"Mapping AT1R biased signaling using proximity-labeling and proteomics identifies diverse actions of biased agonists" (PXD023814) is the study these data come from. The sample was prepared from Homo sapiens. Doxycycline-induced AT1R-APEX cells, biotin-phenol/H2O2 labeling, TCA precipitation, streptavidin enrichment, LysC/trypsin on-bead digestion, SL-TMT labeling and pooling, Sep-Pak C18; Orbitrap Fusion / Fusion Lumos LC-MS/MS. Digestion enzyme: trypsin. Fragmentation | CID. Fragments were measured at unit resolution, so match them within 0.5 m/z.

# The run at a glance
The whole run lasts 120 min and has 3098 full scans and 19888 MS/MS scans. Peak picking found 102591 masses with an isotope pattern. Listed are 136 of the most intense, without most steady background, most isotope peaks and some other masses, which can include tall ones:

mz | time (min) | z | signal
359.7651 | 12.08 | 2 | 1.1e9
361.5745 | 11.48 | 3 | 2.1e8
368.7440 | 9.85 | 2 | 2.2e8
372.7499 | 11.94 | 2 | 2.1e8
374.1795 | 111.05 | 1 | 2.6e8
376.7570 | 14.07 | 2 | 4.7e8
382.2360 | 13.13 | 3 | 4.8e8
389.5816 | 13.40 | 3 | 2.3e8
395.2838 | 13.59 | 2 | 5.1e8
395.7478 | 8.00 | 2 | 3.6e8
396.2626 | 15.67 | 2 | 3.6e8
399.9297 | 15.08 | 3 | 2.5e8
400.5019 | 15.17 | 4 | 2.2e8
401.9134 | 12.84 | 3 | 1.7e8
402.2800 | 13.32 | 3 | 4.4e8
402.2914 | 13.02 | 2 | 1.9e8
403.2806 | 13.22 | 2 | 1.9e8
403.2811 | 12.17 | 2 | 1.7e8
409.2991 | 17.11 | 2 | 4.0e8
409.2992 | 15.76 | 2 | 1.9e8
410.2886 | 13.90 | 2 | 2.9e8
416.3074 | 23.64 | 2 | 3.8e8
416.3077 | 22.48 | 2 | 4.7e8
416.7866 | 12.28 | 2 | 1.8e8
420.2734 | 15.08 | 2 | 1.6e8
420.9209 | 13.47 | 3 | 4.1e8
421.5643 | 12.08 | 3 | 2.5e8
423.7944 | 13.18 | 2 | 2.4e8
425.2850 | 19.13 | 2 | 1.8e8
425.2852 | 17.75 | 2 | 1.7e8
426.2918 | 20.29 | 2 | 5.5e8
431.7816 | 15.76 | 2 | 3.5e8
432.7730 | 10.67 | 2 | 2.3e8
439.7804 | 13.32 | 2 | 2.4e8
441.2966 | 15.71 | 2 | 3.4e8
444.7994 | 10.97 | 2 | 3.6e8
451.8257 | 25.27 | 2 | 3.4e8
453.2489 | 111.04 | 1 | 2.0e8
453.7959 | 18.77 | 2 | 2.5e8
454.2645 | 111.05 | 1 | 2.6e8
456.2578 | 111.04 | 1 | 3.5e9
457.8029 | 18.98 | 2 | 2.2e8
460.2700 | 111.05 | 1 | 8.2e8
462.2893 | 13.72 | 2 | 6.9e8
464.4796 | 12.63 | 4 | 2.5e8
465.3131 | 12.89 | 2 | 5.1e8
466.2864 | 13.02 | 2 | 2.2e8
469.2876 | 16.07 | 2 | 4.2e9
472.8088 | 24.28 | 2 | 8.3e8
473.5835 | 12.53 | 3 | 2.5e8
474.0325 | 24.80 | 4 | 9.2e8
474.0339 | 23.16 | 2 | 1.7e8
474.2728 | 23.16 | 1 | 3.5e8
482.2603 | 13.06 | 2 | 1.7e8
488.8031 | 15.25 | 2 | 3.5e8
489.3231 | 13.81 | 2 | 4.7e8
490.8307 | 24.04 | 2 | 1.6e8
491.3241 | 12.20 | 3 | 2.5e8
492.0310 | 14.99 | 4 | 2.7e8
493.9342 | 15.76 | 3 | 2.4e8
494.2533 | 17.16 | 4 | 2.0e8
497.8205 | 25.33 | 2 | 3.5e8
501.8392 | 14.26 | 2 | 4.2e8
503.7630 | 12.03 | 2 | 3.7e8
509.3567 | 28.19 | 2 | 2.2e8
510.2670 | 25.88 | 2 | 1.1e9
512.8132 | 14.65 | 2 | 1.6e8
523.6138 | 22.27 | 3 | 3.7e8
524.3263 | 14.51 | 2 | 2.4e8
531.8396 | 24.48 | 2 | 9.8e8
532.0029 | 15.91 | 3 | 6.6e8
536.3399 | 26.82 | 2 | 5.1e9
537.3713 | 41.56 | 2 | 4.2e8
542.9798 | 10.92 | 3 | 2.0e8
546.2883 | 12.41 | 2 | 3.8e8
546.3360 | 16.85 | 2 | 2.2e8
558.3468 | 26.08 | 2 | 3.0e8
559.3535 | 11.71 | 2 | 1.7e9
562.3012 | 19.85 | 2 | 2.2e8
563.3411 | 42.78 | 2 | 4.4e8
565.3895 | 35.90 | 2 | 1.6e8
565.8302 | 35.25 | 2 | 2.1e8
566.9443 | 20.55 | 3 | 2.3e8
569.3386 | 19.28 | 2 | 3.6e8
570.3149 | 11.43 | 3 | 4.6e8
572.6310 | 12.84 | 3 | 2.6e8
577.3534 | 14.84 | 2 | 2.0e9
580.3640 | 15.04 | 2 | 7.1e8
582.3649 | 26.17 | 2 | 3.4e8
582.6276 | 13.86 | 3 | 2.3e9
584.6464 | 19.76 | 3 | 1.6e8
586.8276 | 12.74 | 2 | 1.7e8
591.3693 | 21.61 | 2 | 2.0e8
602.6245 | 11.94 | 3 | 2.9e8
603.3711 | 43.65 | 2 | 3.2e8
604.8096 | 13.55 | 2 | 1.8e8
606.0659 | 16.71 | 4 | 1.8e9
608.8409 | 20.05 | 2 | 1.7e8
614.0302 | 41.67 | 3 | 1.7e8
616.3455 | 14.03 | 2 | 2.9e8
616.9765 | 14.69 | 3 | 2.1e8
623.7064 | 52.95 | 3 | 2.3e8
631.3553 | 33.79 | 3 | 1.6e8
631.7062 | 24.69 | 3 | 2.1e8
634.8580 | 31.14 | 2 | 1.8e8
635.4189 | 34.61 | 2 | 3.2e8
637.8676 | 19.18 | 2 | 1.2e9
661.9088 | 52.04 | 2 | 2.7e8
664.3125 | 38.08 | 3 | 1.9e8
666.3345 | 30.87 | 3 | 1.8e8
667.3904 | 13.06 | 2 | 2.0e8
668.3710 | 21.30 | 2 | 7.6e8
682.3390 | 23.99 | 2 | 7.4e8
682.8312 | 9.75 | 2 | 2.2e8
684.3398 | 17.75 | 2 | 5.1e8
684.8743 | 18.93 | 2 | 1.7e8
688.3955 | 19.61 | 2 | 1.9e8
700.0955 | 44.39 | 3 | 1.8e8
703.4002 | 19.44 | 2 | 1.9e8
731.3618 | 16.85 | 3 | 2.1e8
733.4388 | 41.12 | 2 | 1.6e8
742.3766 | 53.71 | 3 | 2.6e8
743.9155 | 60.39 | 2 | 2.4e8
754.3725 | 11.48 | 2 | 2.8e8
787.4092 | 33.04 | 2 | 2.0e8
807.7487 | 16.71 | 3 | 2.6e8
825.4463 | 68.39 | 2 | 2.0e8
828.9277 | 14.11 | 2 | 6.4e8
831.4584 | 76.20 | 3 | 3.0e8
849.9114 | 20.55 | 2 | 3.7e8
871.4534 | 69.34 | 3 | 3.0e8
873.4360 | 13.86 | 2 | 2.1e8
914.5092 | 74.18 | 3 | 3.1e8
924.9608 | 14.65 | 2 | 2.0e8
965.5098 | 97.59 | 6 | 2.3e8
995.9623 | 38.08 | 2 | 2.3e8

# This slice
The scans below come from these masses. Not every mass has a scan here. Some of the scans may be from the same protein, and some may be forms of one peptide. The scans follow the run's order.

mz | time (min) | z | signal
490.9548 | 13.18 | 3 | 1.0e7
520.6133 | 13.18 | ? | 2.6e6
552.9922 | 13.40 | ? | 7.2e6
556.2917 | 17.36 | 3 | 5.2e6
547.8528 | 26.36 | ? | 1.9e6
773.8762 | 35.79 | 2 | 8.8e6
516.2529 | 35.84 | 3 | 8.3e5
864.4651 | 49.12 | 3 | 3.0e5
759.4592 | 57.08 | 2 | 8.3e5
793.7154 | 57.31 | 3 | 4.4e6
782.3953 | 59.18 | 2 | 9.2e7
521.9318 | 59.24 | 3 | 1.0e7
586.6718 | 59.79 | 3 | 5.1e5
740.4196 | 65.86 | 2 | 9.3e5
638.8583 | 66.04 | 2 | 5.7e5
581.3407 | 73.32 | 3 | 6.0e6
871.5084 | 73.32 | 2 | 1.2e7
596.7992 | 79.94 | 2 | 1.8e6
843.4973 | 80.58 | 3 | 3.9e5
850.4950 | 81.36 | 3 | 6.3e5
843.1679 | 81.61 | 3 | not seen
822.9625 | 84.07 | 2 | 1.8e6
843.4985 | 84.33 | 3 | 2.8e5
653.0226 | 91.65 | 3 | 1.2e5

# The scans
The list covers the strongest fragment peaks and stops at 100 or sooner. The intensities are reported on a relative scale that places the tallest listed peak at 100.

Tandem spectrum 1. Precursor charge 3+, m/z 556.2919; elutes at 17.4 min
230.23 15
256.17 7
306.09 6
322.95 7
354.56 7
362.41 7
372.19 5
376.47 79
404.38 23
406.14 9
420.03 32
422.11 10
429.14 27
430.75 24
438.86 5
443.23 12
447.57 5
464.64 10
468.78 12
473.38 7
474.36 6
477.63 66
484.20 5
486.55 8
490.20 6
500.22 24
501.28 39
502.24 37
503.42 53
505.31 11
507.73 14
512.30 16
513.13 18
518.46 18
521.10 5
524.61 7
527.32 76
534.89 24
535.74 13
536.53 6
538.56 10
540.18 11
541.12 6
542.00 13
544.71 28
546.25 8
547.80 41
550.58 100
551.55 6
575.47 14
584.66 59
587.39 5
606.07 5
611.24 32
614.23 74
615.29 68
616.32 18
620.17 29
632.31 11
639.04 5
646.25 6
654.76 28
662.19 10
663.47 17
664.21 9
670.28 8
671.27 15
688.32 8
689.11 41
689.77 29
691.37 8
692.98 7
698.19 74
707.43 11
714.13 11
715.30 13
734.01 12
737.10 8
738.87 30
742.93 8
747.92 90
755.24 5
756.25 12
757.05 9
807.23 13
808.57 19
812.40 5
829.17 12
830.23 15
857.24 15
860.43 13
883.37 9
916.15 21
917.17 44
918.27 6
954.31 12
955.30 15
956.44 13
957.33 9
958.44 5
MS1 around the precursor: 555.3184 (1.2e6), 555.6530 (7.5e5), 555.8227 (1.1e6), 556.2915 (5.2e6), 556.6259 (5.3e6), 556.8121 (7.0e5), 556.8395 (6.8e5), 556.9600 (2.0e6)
Proposed sequence: (tmt)-TVAIHSDVDASSVH, almost certain
From: Propionyl-CoA carboxylase alpha chain, mitochondrial (PCCA, P05165)
Peaks accounted for:
376.47  b5++
420.03  b6++
429.14  y4
473.38  a3
477.63  b7++
500.22  y5
501.28  b3
527.32  y10++
550.58  prec-H2O+++
584.66  b9++
614.23  b4
615.29  y6
616.32  y6 isotope
663.47  b11++

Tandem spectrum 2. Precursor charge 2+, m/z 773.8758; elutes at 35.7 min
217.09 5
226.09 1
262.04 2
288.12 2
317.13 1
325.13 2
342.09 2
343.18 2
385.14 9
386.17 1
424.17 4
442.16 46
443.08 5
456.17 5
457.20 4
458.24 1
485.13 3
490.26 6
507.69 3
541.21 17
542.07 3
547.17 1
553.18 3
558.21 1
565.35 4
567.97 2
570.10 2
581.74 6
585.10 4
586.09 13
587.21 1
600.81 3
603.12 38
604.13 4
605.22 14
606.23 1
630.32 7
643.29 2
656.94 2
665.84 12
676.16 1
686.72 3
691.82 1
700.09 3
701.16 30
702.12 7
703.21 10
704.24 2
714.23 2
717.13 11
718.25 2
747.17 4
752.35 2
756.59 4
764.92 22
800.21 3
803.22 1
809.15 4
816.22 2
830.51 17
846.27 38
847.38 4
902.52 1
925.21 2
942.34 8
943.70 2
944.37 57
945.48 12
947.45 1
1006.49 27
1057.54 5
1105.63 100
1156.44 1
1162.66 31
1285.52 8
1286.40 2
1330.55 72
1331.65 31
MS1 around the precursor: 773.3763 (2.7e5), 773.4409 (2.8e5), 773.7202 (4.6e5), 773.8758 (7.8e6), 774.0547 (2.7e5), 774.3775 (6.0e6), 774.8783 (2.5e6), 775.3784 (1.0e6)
Proposed sequence: (tmt)-MADEAVC(cam)VGPAPT, almost certain
From: Propionyl-CoA carboxylase alpha chain, mitochondrial (PCCA, P05165)
Peaks accounted for:
217.09  y2
288.12  y3
385.14  y4
386.17  y4 isotope
424.17  y5-H2O
442.16  y5
443.08  y5 isotope
541.21  y6
542.07  y6 isotope
701.16  y7
702.12  y7 isotope
747.17  b5
764.92  prec-H2O++
800.21  y8
846.27  b6
847.38  b6 isotope
1006.49  b7
1105.63  b8
1162.66  b9
1330.55  b11
1331.65  b11 isotope

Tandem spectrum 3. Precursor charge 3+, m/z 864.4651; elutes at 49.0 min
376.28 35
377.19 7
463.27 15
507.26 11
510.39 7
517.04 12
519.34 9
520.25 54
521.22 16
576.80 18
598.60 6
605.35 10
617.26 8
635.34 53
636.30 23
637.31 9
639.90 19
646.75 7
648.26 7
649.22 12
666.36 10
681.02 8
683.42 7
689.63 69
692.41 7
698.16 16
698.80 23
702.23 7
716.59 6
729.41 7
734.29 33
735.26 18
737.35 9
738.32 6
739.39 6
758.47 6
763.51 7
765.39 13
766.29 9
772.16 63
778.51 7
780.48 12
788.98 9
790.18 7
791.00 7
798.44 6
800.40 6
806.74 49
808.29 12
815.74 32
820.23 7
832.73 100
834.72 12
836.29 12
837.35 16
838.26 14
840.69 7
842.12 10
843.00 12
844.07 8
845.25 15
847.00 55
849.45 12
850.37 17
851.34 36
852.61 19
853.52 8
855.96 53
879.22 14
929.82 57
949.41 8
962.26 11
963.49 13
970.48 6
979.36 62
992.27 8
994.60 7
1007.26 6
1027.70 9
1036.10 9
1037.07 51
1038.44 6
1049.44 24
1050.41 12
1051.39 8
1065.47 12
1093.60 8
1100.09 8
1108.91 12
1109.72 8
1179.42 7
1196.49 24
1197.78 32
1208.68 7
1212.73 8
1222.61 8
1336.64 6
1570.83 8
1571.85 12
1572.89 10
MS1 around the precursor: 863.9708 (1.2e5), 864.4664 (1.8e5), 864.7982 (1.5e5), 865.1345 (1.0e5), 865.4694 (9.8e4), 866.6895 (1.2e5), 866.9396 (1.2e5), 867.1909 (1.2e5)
Proposed sequence: (tmt)-VHTVVASNN(deam)GSVFSVEVDGSK(tmt), highly likely; else (tmt)-VHTVVASN(deam)NGSVFSVEVDGSK(tmt), less likely
From: Propionyl-CoA carboxylase alpha chain, mitochondrial (PCCA, P05165)
Peaks accounted for, assuming the first:
376.28  y1
377.19  y1 isotope
463.27  y2
519.34  b8++
520.25  y3
521.22  y3 isotope
576.80  b9++
605.35  b10++
617.26  y4-H2O
635.34  y4
636.30  y4 isotope
649.22  b11++
666.36  b4
698.80  b12++
734.29  y5
735.26  y5 isotope
737.35  a5
765.39  b5
772.16  b13++
815.74  b14++
834.72  y14++
836.29  b6
855.96  b15-H2O++
929.82  b16++
963.49  y17++
979.36  b17++
1049.44  y8
1050.41  y8 isotope
1065.47  b19++
1108.91  b20++
1196.49  y9

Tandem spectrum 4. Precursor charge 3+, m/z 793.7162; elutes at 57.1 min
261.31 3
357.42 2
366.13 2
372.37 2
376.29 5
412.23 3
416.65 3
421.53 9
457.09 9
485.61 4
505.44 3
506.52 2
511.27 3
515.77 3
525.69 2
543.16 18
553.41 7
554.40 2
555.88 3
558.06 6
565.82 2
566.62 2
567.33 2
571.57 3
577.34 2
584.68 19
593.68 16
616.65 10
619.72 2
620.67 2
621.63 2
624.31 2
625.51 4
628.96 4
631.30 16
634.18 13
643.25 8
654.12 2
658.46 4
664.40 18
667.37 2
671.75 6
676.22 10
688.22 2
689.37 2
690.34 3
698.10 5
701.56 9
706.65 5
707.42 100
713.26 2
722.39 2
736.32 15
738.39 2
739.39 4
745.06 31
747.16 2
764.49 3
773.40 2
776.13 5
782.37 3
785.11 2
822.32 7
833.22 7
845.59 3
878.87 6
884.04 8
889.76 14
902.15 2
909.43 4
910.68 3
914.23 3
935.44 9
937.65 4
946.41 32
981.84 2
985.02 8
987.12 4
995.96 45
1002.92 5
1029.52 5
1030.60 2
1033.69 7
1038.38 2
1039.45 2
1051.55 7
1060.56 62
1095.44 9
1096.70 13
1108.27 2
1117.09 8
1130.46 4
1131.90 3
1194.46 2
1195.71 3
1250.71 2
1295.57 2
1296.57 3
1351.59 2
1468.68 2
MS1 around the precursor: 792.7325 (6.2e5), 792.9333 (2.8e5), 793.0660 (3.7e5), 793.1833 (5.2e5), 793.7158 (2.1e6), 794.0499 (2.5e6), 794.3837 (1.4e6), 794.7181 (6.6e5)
Proposed sequence: no peptide assigned

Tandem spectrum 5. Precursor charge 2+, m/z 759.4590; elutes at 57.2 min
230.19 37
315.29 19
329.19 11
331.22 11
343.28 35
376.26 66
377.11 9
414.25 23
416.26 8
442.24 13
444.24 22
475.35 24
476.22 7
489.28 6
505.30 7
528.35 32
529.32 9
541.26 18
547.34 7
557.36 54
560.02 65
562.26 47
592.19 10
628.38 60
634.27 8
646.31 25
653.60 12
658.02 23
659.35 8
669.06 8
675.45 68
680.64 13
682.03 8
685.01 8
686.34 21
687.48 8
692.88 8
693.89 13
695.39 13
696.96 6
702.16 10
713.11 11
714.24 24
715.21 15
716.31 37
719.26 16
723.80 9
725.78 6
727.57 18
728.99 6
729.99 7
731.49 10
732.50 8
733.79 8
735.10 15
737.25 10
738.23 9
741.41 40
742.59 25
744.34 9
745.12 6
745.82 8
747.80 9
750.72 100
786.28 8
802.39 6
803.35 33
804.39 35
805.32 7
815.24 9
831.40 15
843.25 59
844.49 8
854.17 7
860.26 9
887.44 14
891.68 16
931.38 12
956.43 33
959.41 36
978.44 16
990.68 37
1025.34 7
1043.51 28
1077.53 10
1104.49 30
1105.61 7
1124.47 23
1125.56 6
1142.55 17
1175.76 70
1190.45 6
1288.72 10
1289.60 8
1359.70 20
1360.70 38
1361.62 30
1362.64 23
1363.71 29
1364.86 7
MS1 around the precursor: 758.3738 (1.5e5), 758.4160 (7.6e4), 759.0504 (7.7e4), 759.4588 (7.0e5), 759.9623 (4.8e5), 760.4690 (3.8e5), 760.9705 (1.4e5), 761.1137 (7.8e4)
Proposed sequence: (tmt)-IANWELSVK(tmt), almost certain
From: Propionyl-CoA carboxylase alpha chain, mitochondrial (PCCA, P05165)
Peaks accounted for:
315.29  a1
343.28  b1
376.26  y1
377.11  y1 isotope
414.25  b2
475.35  y2
476.22  y2 isotope
528.35  b3
529.32  b3 isotope
562.26  y3
675.45  y4
714.24  b4
750.72  prec-H2O++
804.39  y5
805.32  y5 isotope
843.25  b5
956.43  b6
990.68  y6
1025.34  b7-H2O
1043.51  b7
1104.49  y7
1105.61  y7 isotope
1124.47  b8-H2O
1142.55  b8
1175.76  y8

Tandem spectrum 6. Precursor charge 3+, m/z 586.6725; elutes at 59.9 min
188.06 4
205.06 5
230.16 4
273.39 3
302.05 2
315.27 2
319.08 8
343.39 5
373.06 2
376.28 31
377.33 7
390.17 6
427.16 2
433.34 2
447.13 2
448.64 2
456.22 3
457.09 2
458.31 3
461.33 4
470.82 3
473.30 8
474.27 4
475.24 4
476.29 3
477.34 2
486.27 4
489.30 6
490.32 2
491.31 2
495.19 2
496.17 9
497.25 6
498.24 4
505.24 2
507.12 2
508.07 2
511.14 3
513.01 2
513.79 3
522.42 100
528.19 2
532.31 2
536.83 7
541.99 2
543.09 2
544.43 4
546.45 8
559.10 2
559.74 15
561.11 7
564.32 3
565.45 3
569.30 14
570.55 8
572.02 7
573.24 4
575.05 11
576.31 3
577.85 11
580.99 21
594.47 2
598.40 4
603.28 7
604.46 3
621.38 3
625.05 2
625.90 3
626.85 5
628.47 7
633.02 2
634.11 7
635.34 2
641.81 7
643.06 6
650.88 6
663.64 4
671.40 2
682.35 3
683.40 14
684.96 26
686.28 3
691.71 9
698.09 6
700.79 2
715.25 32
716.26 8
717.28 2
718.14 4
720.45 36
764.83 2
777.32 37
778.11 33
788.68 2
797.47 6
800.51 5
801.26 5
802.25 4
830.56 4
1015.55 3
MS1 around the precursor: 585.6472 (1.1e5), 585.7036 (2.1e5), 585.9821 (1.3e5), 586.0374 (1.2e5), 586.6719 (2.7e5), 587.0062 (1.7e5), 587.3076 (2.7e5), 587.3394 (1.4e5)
Proposed sequence: (tmt)-M(ox)PVIK(tmt)PDIANW, almost certain
From: Propionyl-CoA carboxylase alpha chain, mitochondrial (PCCA, P05165)
Peaks accounted for:
205.06  y1
319.08  y2
390.17  y3
522.42  b5++
580.99  prec-H2O+++
684.96  b8++
686.28  b4
691.71  y10++
715.25  y6
716.26  y6 isotope
720.45  b9++
777.32  b10++

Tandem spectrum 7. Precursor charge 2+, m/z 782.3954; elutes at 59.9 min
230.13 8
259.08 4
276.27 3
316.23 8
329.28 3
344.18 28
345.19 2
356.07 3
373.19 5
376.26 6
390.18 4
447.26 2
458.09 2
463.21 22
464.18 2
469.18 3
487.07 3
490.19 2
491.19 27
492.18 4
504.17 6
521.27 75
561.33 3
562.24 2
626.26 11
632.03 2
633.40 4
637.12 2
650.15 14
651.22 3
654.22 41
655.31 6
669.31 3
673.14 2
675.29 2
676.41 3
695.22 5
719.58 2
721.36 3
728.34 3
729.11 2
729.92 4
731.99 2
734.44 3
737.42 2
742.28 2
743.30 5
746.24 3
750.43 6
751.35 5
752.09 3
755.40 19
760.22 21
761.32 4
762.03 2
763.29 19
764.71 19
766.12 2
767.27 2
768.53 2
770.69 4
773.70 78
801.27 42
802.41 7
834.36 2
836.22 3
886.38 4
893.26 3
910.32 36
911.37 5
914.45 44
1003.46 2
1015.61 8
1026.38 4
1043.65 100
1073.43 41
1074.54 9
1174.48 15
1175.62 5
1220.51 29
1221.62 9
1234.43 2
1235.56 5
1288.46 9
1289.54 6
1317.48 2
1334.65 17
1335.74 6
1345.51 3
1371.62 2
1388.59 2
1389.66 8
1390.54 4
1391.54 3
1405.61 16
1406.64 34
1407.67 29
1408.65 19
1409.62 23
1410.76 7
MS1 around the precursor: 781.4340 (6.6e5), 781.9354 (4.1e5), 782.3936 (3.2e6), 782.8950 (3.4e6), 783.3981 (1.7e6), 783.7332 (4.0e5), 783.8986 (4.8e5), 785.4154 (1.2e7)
Proposed sequence: (tmt)-NFYFLEMNTR, almost certain
From: Propionyl-CoA carboxylase alpha chain, mitochondrial (PCCA, P05165)
Peaks accounted for:
259.08  y2-NH3
316.23  a1
344.18  b1
390.18  y3
463.21  a2
491.19  b2
492.18  b2 isotope
504.17  y4-NH3
521.27  y4
626.26  a3
650.15  y5
651.22  y5 isotope
654.22  b3
655.31  b3 isotope
746.24  y6-NH3
763.29  y6
773.70  prec-H2O++
801.27  b4
802.41  b4 isotope
886.38  a5
910.32  y7
911.37  y7 isotope
914.45  b5
1026.38  b6-NH3
1043.65  b6
1073.43  y8
1074.54  y8 isotope
1174.48  b7
1175.62  b7 isotope
1220.51  y9
1221.62  y9 isotope
1288.46  b8
1289.54  b8 isotope
1371.62  b9-H2O
1389.66  b9
1390.54  b9 isotope

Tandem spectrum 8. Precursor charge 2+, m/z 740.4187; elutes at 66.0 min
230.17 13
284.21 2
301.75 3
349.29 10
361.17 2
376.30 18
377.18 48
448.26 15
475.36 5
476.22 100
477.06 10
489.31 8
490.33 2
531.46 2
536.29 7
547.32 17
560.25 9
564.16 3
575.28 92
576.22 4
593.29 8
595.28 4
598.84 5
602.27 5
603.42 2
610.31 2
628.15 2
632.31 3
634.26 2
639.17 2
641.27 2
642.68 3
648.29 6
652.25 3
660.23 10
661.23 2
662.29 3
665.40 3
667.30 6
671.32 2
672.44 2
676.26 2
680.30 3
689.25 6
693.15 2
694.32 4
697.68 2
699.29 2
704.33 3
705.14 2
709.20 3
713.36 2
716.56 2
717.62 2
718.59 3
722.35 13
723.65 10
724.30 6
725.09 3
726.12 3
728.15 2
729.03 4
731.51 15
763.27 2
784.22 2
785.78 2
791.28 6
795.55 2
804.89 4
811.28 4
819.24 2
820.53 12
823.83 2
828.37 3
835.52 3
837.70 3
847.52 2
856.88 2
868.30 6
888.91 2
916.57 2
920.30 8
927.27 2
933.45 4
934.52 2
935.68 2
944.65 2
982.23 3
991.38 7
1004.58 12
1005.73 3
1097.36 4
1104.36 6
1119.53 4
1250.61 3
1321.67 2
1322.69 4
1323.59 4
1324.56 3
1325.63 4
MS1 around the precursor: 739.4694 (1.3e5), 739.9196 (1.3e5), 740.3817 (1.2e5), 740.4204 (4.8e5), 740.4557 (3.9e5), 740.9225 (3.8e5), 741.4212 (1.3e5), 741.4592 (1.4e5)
Proposed sequence: (tmt)-MDAIMEAIK(tmt), almost certain
From: Propionyl-CoA carboxylase alpha chain, mitochondrial (PCCA, P05165)
Peaks accounted for:
361.17  b1
376.30  y1
448.26  a2
476.22  b2
477.06  b2 isotope
489.31  y2
490.33  y2 isotope
547.32  b3
560.25  y3 or y8++
660.23  b4
661.23  b4 isotope
672.44  y4-NH3
731.51  prec-H2O++
791.28  b5
820.53  y5
920.30  b6
933.45  y6
934.52  y6 isotope
991.38  b7
1004.58  y7
1005.73  y7 isotope
1119.53  y8

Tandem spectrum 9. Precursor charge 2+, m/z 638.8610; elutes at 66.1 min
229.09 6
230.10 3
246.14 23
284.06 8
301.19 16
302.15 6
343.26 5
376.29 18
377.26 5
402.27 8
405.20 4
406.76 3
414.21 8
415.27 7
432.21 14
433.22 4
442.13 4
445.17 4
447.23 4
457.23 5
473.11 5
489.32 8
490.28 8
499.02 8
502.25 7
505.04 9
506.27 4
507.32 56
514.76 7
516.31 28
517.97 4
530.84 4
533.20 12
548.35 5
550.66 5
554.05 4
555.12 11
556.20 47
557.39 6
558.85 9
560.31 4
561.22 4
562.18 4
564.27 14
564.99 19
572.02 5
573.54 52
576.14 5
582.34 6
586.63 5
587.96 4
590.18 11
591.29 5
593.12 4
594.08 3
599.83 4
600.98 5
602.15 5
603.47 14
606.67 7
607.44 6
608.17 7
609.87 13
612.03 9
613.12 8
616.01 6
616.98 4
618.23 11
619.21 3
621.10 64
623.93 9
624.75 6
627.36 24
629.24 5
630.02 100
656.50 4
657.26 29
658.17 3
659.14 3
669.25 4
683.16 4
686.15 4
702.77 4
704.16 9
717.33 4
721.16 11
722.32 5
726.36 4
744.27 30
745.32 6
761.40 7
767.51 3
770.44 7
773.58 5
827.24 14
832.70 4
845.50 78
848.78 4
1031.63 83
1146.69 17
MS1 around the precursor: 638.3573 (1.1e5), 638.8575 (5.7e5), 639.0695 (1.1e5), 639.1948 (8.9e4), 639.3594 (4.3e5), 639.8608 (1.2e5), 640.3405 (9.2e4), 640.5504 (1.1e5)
Proposed sequence: (tmt)-LNVTSTWNL, almost certain
From: Propionyl-CoA carboxylase alpha chain, mitochondrial (PCCA, P05165)
Peaks accounted for:
229.09  y2-NH3
246.14  y2
343.26  b1
414.21  y3-H2O
432.21  y3
433.22  y3 isotope
457.23  b2
533.20  y4
556.20  b3
557.39  b3 isotope
602.15  y5-H2O
630.02  prec-H2O++
657.26  b4
658.17  b4 isotope
721.16  y6
722.32  y6 isotope
726.36  b5-H2O
744.27  b5
745.32  b5 isotope
845.50  b6
1031.63  b7

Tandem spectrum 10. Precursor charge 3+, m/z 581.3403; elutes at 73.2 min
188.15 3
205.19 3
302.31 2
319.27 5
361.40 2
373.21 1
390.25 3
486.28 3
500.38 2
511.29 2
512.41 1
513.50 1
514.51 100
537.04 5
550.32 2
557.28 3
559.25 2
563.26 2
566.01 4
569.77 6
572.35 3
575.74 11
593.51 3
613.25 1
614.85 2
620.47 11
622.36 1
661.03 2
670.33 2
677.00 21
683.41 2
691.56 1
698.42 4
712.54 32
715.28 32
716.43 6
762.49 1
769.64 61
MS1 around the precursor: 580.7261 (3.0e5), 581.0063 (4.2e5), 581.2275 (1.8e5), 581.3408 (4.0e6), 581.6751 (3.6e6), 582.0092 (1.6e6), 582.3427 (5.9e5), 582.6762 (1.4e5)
Compared with scan 6, the neutral mass is about 16.00 Da lighter. Shared peaks include that scan's y1, y2, y3 and y6. Shifted by that mass, divided by the ion's charge: that scan's b4 to 670.33, b5++ to 514.51, b8++ to 677.00, b9++ to 712.54, b10++ to 769.64.
Proposed sequence: (tmt)-MPVIK(tmt)PDIANW, almost certain
From: Propionyl-CoA carboxylase alpha chain, mitochondrial (PCCA, P05165)
Peaks accounted for:
205.19  y1
319.27  y2
390.25  y3
486.28  y4-NH3
514.51  b5++
537.04  y7++
557.28  b3
575.74  prec-H2O+++
593.51  y8++
620.47  b7++
670.33  b4
677.00  b8++
698.42  y6-NH3
712.54  b9++
715.28  y6
716.43  y6 isotope
769.64  b10++

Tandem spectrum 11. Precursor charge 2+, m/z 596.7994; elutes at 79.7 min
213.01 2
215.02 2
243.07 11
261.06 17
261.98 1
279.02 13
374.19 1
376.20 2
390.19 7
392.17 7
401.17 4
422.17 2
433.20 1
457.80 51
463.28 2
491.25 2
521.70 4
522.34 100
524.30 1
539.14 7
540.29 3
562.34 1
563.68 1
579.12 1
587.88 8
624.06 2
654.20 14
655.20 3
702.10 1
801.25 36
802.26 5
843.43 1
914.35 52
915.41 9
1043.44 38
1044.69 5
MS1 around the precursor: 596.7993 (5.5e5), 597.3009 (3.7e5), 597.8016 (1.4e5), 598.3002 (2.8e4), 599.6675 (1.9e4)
Relative to scan 7, the neutral mass is about 371.19 Da lighter. Shared peaks include scan 7's b2, b3, b4, b5 and b6. Shifted by that mass: scan 7's y5 to 279.02 (y2 here), y6 to 392.17 (y3 here), y7 to 539.14 (y4 here).
Proposed sequence: (tmt)-NFYFLEM, almost certain
From: Propionyl-CoA carboxylase alpha chain, mitochondrial (PCCA, P05165)
Peaks accounted for:
261.06  y2-H2O
279.02  y2
392.17  y3
463.28  a2
491.25  b2
539.14  y4
587.88  prec-H2O++
654.20  b3
655.20  b3 isotope
801.25  b4
802.26  b4 isotope
914.35  b5
915.41  b5 isotope
1043.44  b6

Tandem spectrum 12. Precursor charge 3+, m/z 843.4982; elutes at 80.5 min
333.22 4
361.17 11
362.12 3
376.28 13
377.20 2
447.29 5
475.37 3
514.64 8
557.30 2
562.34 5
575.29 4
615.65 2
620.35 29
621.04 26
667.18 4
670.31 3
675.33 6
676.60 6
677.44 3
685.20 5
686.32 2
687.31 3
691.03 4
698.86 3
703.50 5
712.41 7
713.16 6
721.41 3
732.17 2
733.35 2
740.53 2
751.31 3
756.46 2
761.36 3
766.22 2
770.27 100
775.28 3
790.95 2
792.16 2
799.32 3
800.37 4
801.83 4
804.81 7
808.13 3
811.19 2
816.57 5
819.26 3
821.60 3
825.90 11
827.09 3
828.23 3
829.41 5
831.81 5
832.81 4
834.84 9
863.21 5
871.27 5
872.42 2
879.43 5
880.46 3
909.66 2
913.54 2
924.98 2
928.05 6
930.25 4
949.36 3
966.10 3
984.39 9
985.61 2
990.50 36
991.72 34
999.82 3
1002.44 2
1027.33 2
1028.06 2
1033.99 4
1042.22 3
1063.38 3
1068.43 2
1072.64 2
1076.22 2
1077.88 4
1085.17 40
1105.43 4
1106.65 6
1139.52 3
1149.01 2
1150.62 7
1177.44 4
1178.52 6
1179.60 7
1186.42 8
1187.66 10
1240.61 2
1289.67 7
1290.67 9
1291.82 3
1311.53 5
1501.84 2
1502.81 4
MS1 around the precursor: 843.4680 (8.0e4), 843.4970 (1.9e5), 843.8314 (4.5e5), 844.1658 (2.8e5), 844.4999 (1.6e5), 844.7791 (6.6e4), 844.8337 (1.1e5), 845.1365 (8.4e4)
Compared with scan 10, this peptide measures about 786.47 Da heavier. Recurring here: scan 10's b3, b4, b5++ and b9++. Moved by the same mass: scan 10's y6 to 1501.84 (y11 here).
Proposed sequence: (tmt)-MPVIK(tmt)PDIAN(deam)WELSVK(tmt), almost certain
From: Propionyl-CoA carboxylase alpha chain, mitochondrial (PCCA, P05165)
Peaks accounted for:
333.22  a1
361.17  b1
362.12  b1 isotope
376.28  y1
377.20  y1 isotope
475.37  y2
514.64  b5++
557.30  b3
562.34  y3
620.35  b7++ or y12+++
670.31  b4
675.33  y4
712.41  b9++
770.27  b10++
984.39  b13++
990.50  y6
1106.65  b6-H2O
1289.67  y9
1501.84  y11

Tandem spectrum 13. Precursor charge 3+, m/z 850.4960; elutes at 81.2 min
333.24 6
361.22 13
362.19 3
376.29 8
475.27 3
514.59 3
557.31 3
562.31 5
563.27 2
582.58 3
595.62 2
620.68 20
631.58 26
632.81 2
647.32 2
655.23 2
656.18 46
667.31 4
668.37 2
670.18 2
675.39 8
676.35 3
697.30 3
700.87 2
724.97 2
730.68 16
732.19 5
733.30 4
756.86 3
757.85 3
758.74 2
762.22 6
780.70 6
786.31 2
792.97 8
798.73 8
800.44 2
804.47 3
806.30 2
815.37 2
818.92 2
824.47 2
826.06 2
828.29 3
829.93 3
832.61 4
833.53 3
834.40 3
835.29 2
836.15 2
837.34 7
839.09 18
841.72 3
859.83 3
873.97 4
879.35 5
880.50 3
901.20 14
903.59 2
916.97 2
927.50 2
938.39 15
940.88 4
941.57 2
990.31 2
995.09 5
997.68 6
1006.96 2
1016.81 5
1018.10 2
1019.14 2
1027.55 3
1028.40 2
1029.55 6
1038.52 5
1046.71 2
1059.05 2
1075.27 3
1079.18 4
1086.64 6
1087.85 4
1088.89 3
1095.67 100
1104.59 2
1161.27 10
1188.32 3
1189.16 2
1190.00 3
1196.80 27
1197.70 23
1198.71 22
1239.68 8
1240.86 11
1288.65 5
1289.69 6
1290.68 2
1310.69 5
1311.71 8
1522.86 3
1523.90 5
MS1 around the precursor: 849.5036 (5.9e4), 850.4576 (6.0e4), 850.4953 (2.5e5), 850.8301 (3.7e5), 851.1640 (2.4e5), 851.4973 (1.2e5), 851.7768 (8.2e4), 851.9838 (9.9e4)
Proposed sequence: unknown

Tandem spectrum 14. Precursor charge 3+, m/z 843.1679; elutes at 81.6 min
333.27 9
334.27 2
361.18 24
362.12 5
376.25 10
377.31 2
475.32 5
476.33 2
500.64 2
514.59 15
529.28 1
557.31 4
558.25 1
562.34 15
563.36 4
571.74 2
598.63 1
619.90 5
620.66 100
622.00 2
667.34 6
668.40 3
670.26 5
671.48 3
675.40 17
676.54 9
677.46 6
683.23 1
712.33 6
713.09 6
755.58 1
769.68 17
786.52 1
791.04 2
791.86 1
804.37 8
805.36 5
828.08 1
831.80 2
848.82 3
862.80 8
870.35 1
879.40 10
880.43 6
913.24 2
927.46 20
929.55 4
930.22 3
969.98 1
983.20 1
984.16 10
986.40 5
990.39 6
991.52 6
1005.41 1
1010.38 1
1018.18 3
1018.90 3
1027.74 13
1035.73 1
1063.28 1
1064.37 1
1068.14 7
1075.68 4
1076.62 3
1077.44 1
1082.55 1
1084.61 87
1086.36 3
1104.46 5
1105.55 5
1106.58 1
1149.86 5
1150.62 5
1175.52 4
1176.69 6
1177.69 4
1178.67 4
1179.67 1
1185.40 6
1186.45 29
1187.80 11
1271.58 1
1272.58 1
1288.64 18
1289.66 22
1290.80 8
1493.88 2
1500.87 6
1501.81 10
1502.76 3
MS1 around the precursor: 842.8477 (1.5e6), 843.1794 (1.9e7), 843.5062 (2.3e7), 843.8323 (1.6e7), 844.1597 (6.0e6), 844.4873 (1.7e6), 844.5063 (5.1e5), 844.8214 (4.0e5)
Against scan 12, the neutral mass is about 0.99 Da lighter. Recurring here: that scan's b4, b5++, b9++, y1, y2, y3, y4 and y6.
Proposed sequence: (tmt)-MPVIK(tmt)PDIANWELSVK(tmt), almost certain
From: Propionyl-CoA carboxylase alpha chain, mitochondrial (PCCA, P05165)
Peaks accounted for:
333.27  a1
361.18  b1
362.12  b1 isotope
376.25  y1
377.31  y1 isotope
475.32  y2
476.33  y2 isotope
514.59  b5++
557.31  b3
558.25  b3 isotope
562.34  y3
563.36  y3 isotope
670.26  b4
675.40  y4
676.54  y4 isotope
712.33  b9++
769.68  b10++
804.37  y5
805.36  y5 isotope
927.46  b12++
929.55  y12++
990.39  y6
1018.18  b14-H2O++
1084.61  y15++
1104.46  y7
1175.52  y8
1288.64  y9
1500.87  y11

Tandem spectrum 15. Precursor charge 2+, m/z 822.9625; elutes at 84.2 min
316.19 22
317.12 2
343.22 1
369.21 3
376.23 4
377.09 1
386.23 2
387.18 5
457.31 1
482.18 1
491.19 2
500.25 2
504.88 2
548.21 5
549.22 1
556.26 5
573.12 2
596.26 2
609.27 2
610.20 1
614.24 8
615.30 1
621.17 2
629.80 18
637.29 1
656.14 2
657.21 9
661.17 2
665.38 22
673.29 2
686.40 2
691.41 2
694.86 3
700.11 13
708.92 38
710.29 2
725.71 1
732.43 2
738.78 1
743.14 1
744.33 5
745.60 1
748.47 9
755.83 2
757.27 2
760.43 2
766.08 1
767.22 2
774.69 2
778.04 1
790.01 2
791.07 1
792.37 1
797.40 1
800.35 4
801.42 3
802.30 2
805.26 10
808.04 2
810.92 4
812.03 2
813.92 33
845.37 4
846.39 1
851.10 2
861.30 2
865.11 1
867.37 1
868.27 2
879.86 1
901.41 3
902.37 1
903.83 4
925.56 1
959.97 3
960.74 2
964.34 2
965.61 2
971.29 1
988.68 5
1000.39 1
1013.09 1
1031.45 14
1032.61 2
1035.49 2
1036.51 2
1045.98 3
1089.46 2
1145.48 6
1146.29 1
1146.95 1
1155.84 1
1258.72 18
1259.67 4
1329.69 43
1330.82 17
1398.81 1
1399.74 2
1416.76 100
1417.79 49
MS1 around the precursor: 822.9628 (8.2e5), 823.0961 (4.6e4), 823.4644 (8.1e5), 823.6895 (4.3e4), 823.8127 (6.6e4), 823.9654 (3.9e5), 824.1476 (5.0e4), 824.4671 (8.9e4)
Relative to scan 9, this peptide measures about 368.20 Da heavier. Shared peaks include scan 9's b3, b4, b5, b6 and b7. Shifted by that mass: that scan's y2 to 614.24 (y6 here), y3 to 800.35 (y7 here), y4 to 901.41 (y8 here).
Proposed sequence: (tmt)-LNVTSTWNLASPL, almost certain
From: Propionyl-CoA carboxylase alpha chain, mitochondrial (PCCA, P05165)
Peaks accounted for:
316.19  y3
369.21  y4-H2O
387.18  y4
500.25  y5
556.26  b3
614.24  y6
615.30  y6 isotope
657.21  b4
744.33  b5
800.35  y7
813.92  prec-H2O++
845.37  b6
846.39  b6 isotope
901.41  y8
902.37  y8 isotope
1031.45  b7
1032.61  b7 isotope
1145.48  b8
1146.29  b8 isotope
1258.72  b9
1259.67  b9 isotope
1329.69  b10
1330.82  b10 isotope
1416.76  b11
1417.79  b11 isotope

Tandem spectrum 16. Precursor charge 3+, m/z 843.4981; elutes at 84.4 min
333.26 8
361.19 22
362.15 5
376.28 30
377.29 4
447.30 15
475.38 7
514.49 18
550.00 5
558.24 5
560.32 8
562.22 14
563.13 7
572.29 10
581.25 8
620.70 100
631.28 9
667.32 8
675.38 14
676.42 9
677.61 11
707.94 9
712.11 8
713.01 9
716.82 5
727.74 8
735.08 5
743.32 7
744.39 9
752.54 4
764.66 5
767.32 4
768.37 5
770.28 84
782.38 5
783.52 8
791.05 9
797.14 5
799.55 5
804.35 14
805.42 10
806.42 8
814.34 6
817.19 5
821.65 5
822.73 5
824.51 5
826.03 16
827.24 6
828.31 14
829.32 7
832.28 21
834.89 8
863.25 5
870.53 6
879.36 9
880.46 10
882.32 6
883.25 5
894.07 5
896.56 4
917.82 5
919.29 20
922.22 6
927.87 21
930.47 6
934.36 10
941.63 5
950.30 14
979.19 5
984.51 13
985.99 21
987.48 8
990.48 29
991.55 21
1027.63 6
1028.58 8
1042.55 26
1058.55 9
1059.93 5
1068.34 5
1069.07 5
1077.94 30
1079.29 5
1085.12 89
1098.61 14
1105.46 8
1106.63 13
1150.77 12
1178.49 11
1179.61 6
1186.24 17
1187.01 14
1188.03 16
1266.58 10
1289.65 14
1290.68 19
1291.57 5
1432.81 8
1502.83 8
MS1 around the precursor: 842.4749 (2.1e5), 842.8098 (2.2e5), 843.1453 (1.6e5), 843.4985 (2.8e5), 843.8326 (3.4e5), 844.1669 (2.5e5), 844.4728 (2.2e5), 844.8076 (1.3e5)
The same precursor as scan 12, but 4 min later. Shared peaks include that scan's b10++, b13++, y1, y2, y3, y4, y6 and y9.
Proposed sequence: (tmt)-MPVIK(tmt)PDIAN(deam)WELSVK(tmt), more likely than not
From: Propionyl-CoA carboxylase alpha chain, mitochondrial (PCCA, P05165), if the peptide is right
Peaks accounted for:
361.19  b1
362.15  b1 isotope
376.28  y1
377.29  y1 isotope
475.38  y2
514.49  b5++
562.22  y3
563.13  y3 isotope
620.70  y12+++ or b7++
675.38  y4
770.28  b10++
804.35  y5
805.42  y5 isotope
927.87  b12++
984.51  b13++
990.48  y6
991.55  y6 isotope
1085.12  y15++
1105.46  y7
1106.63  b6-H2O
1289.65  y9

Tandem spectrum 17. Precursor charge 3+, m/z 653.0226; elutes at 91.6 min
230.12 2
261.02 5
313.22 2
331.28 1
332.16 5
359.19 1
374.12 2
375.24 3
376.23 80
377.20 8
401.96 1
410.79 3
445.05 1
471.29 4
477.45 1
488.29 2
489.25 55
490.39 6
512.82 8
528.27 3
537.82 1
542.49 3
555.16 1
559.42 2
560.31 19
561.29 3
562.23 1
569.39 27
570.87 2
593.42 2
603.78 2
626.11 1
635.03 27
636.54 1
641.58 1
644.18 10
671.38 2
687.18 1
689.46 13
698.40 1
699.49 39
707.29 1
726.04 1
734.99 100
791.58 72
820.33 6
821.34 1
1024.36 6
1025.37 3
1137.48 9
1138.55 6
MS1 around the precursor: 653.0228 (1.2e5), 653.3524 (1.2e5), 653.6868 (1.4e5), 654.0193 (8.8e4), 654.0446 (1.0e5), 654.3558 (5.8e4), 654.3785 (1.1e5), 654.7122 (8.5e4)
Compared with scan 8, the neutral mass is about 477.22 Da heavier. The peaks in common include that scan's y1 and y2. Shifted by that mass: scan 8's b3 to 1024.36 (b7 here), b4 to 1137.48 (b8 here).
Proposed sequence: (tmt)-SYLNMDAIMEAIK(tmt), almost certain
From: Propionyl-CoA carboxylase alpha chain, mitochondrial (PCCA, P05165)
Peaks accounted for:
376.23  y1
377.20  y1 isotope
410.79  y5++
471.29  y2-H2O
489.25  y2
490.39  y2 isotope
512.82  b7++
560.31  y3
561.29  y3 isotope
569.39  b8++
635.03  b9++
689.46  y4
699.49  b10++
734.99  b11++
791.58  b12++
1024.36  b7
1025.37  b7 isotope
1137.48  b8
1138.55  b8 isotope

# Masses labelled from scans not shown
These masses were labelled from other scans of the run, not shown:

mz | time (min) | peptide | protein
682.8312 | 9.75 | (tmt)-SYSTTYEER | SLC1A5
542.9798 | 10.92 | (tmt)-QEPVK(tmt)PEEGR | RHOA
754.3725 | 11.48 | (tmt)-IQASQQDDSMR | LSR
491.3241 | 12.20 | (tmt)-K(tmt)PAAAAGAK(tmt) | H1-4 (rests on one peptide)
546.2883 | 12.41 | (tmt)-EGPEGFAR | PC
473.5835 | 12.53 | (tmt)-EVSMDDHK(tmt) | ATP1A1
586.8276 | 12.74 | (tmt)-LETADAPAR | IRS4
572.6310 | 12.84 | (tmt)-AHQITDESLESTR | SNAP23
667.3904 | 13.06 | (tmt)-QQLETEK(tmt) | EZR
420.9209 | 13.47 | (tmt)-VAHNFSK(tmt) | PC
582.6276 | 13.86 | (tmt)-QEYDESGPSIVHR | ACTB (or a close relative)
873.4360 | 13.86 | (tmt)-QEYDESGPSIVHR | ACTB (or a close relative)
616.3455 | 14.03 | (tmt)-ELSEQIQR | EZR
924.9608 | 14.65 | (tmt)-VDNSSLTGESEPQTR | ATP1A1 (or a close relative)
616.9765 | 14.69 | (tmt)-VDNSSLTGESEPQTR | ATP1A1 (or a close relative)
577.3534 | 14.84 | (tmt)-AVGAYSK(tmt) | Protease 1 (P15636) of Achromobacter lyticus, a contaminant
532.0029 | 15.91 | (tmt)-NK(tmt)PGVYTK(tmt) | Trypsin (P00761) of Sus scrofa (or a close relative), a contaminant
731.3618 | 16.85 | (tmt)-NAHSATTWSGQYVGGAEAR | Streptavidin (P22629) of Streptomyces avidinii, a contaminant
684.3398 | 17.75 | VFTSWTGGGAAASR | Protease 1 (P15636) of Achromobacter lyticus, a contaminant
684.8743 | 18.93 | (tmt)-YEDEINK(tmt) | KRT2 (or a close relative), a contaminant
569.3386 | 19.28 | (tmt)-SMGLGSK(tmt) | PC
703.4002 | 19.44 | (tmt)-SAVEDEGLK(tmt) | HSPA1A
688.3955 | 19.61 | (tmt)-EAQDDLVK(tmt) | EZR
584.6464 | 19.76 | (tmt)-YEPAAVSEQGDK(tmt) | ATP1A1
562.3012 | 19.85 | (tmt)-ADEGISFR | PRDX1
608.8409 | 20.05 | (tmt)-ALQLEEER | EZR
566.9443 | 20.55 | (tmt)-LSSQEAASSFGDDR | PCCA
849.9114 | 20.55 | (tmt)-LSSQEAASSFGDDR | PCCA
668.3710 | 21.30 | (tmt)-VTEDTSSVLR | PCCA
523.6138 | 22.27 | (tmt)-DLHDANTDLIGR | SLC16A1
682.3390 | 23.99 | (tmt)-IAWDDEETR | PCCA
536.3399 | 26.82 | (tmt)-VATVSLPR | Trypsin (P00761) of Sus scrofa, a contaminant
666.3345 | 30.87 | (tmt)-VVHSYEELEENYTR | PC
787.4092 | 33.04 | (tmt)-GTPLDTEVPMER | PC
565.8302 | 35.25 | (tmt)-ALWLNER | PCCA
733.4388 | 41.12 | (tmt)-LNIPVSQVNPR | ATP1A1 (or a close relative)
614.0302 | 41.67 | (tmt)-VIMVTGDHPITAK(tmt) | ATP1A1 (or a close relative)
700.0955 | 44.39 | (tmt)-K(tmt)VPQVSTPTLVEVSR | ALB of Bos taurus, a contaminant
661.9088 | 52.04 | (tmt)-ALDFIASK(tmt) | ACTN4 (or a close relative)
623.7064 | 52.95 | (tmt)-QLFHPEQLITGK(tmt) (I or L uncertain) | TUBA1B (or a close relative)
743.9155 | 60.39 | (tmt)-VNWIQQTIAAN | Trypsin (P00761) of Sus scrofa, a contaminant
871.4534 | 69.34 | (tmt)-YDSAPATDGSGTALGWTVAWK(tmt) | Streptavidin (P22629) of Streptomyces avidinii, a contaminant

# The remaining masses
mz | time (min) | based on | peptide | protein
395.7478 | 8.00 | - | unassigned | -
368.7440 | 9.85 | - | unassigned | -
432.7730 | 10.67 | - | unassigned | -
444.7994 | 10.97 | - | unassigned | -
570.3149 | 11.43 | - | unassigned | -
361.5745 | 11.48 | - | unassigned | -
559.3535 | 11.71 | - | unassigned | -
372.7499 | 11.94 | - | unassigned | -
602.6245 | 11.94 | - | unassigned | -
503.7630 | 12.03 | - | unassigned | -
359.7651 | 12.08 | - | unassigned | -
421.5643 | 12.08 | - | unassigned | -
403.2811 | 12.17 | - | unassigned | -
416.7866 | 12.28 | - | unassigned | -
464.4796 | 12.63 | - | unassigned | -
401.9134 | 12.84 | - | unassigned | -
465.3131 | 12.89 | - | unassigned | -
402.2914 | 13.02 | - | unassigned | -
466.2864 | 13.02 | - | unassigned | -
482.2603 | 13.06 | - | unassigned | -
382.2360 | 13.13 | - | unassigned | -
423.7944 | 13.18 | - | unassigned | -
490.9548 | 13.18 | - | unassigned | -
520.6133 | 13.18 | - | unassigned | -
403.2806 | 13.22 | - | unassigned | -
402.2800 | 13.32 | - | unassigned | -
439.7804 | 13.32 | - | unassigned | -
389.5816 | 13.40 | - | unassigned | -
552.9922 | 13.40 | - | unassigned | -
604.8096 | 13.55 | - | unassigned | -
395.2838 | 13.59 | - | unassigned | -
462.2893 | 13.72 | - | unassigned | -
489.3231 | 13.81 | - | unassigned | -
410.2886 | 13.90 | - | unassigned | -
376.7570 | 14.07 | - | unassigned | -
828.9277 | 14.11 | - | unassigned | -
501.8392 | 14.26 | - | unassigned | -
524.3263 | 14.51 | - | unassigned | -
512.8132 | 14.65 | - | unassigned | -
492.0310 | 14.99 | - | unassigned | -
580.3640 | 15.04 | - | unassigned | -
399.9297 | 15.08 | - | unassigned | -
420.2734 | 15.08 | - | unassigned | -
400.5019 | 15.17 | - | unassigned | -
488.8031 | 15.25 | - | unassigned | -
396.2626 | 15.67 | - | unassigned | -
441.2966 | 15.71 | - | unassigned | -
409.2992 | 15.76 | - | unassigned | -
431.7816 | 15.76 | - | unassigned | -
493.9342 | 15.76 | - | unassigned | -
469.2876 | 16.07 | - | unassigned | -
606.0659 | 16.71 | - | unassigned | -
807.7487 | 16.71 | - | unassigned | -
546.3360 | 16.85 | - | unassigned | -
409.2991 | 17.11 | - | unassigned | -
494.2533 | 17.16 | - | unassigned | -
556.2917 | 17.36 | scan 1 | (tmt)-TVAIHSDVDASSVH | PCCA
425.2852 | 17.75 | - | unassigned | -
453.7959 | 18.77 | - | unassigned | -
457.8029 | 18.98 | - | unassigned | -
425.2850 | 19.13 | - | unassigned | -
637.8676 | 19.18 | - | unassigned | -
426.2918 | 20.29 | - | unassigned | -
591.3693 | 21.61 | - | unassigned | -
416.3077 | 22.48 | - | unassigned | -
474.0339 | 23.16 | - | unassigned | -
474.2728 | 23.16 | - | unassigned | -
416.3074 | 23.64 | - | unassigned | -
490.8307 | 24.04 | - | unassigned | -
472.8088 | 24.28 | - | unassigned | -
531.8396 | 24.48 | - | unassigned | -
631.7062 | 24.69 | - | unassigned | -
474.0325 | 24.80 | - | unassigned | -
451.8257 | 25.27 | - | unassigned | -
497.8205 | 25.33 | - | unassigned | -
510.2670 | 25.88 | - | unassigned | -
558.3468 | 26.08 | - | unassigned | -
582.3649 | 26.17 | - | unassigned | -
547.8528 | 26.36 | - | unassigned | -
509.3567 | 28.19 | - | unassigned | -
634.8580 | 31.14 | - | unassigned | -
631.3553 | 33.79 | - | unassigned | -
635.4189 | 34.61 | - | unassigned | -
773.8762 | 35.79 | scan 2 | (tmt)-MADEAVC(cam)VGPAPT | PCCA
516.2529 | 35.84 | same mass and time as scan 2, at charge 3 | (tmt)-MADEAVC(cam)VGPAPT | PCCA
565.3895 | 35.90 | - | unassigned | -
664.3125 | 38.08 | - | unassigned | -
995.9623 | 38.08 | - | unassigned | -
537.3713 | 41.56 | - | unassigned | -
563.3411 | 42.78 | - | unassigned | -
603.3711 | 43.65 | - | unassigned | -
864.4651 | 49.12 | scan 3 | (tmt)-VHTVVASNN(deam)GSVFSVEVDGSK(tmt) (site uncertain) | PCCA
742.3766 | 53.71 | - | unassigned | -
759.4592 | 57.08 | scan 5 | (tmt)-IANWELSVK(tmt) | PCCA
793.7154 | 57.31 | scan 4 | unassigned | -
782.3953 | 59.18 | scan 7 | (tmt)-NFYFLEMNTR | PCCA
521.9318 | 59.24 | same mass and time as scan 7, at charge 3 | (tmt)-NFYFLEMNTR | PCCA
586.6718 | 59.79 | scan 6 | (tmt)-M(ox)PVIK(tmt)PDIANW | PCCA
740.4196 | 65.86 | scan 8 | (tmt)-MDAIMEAIK(tmt) | PCCA
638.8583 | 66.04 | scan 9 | (tmt)-LNVTSTWNL | PCCA
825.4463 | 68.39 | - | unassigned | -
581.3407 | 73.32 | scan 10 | (tmt)-MPVIK(tmt)PDIANW | PCCA
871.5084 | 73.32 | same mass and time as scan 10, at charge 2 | (tmt)-MPVIK(tmt)PDIANW | PCCA
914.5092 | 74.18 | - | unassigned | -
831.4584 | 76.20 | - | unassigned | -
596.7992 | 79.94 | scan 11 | (tmt)-NFYFLEM | PCCA
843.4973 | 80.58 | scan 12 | (tmt)-MPVIK(tmt)PDIAN(deam)WELSVK(tmt) | PCCA
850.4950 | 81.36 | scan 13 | unassigned | -
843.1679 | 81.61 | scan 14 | (tmt)-MPVIK(tmt)PDIANWELSVK(tmt) | PCCA
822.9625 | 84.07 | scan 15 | (tmt)-LNVTSTWNLASPL | PCCA
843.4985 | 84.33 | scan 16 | (tmt)-MPVIK(tmt)PDIAN(deam)WELSVK(tmt) (uncertain) | PCCA, if the peptide is right
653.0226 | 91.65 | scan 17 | (tmt)-SYLNMDAIMEAIK(tmt) | PCCA
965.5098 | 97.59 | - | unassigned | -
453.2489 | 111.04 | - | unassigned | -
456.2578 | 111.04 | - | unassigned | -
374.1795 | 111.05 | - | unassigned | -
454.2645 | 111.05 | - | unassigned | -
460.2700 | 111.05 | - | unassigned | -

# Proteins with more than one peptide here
- Scans 1, 2, 3, 5, 6, 7, 8, 9, 10, 11, 12, 14, 15 and 17: 12 peptides of Propionyl-CoA carboxylase alpha chain, mitochondrial (PCCA, P05165). These scans cover residues 89-102, 105-117, 120-132, 344-353, 549-564 and 569-602 of its 728 residues. Scan 16 may belong here too.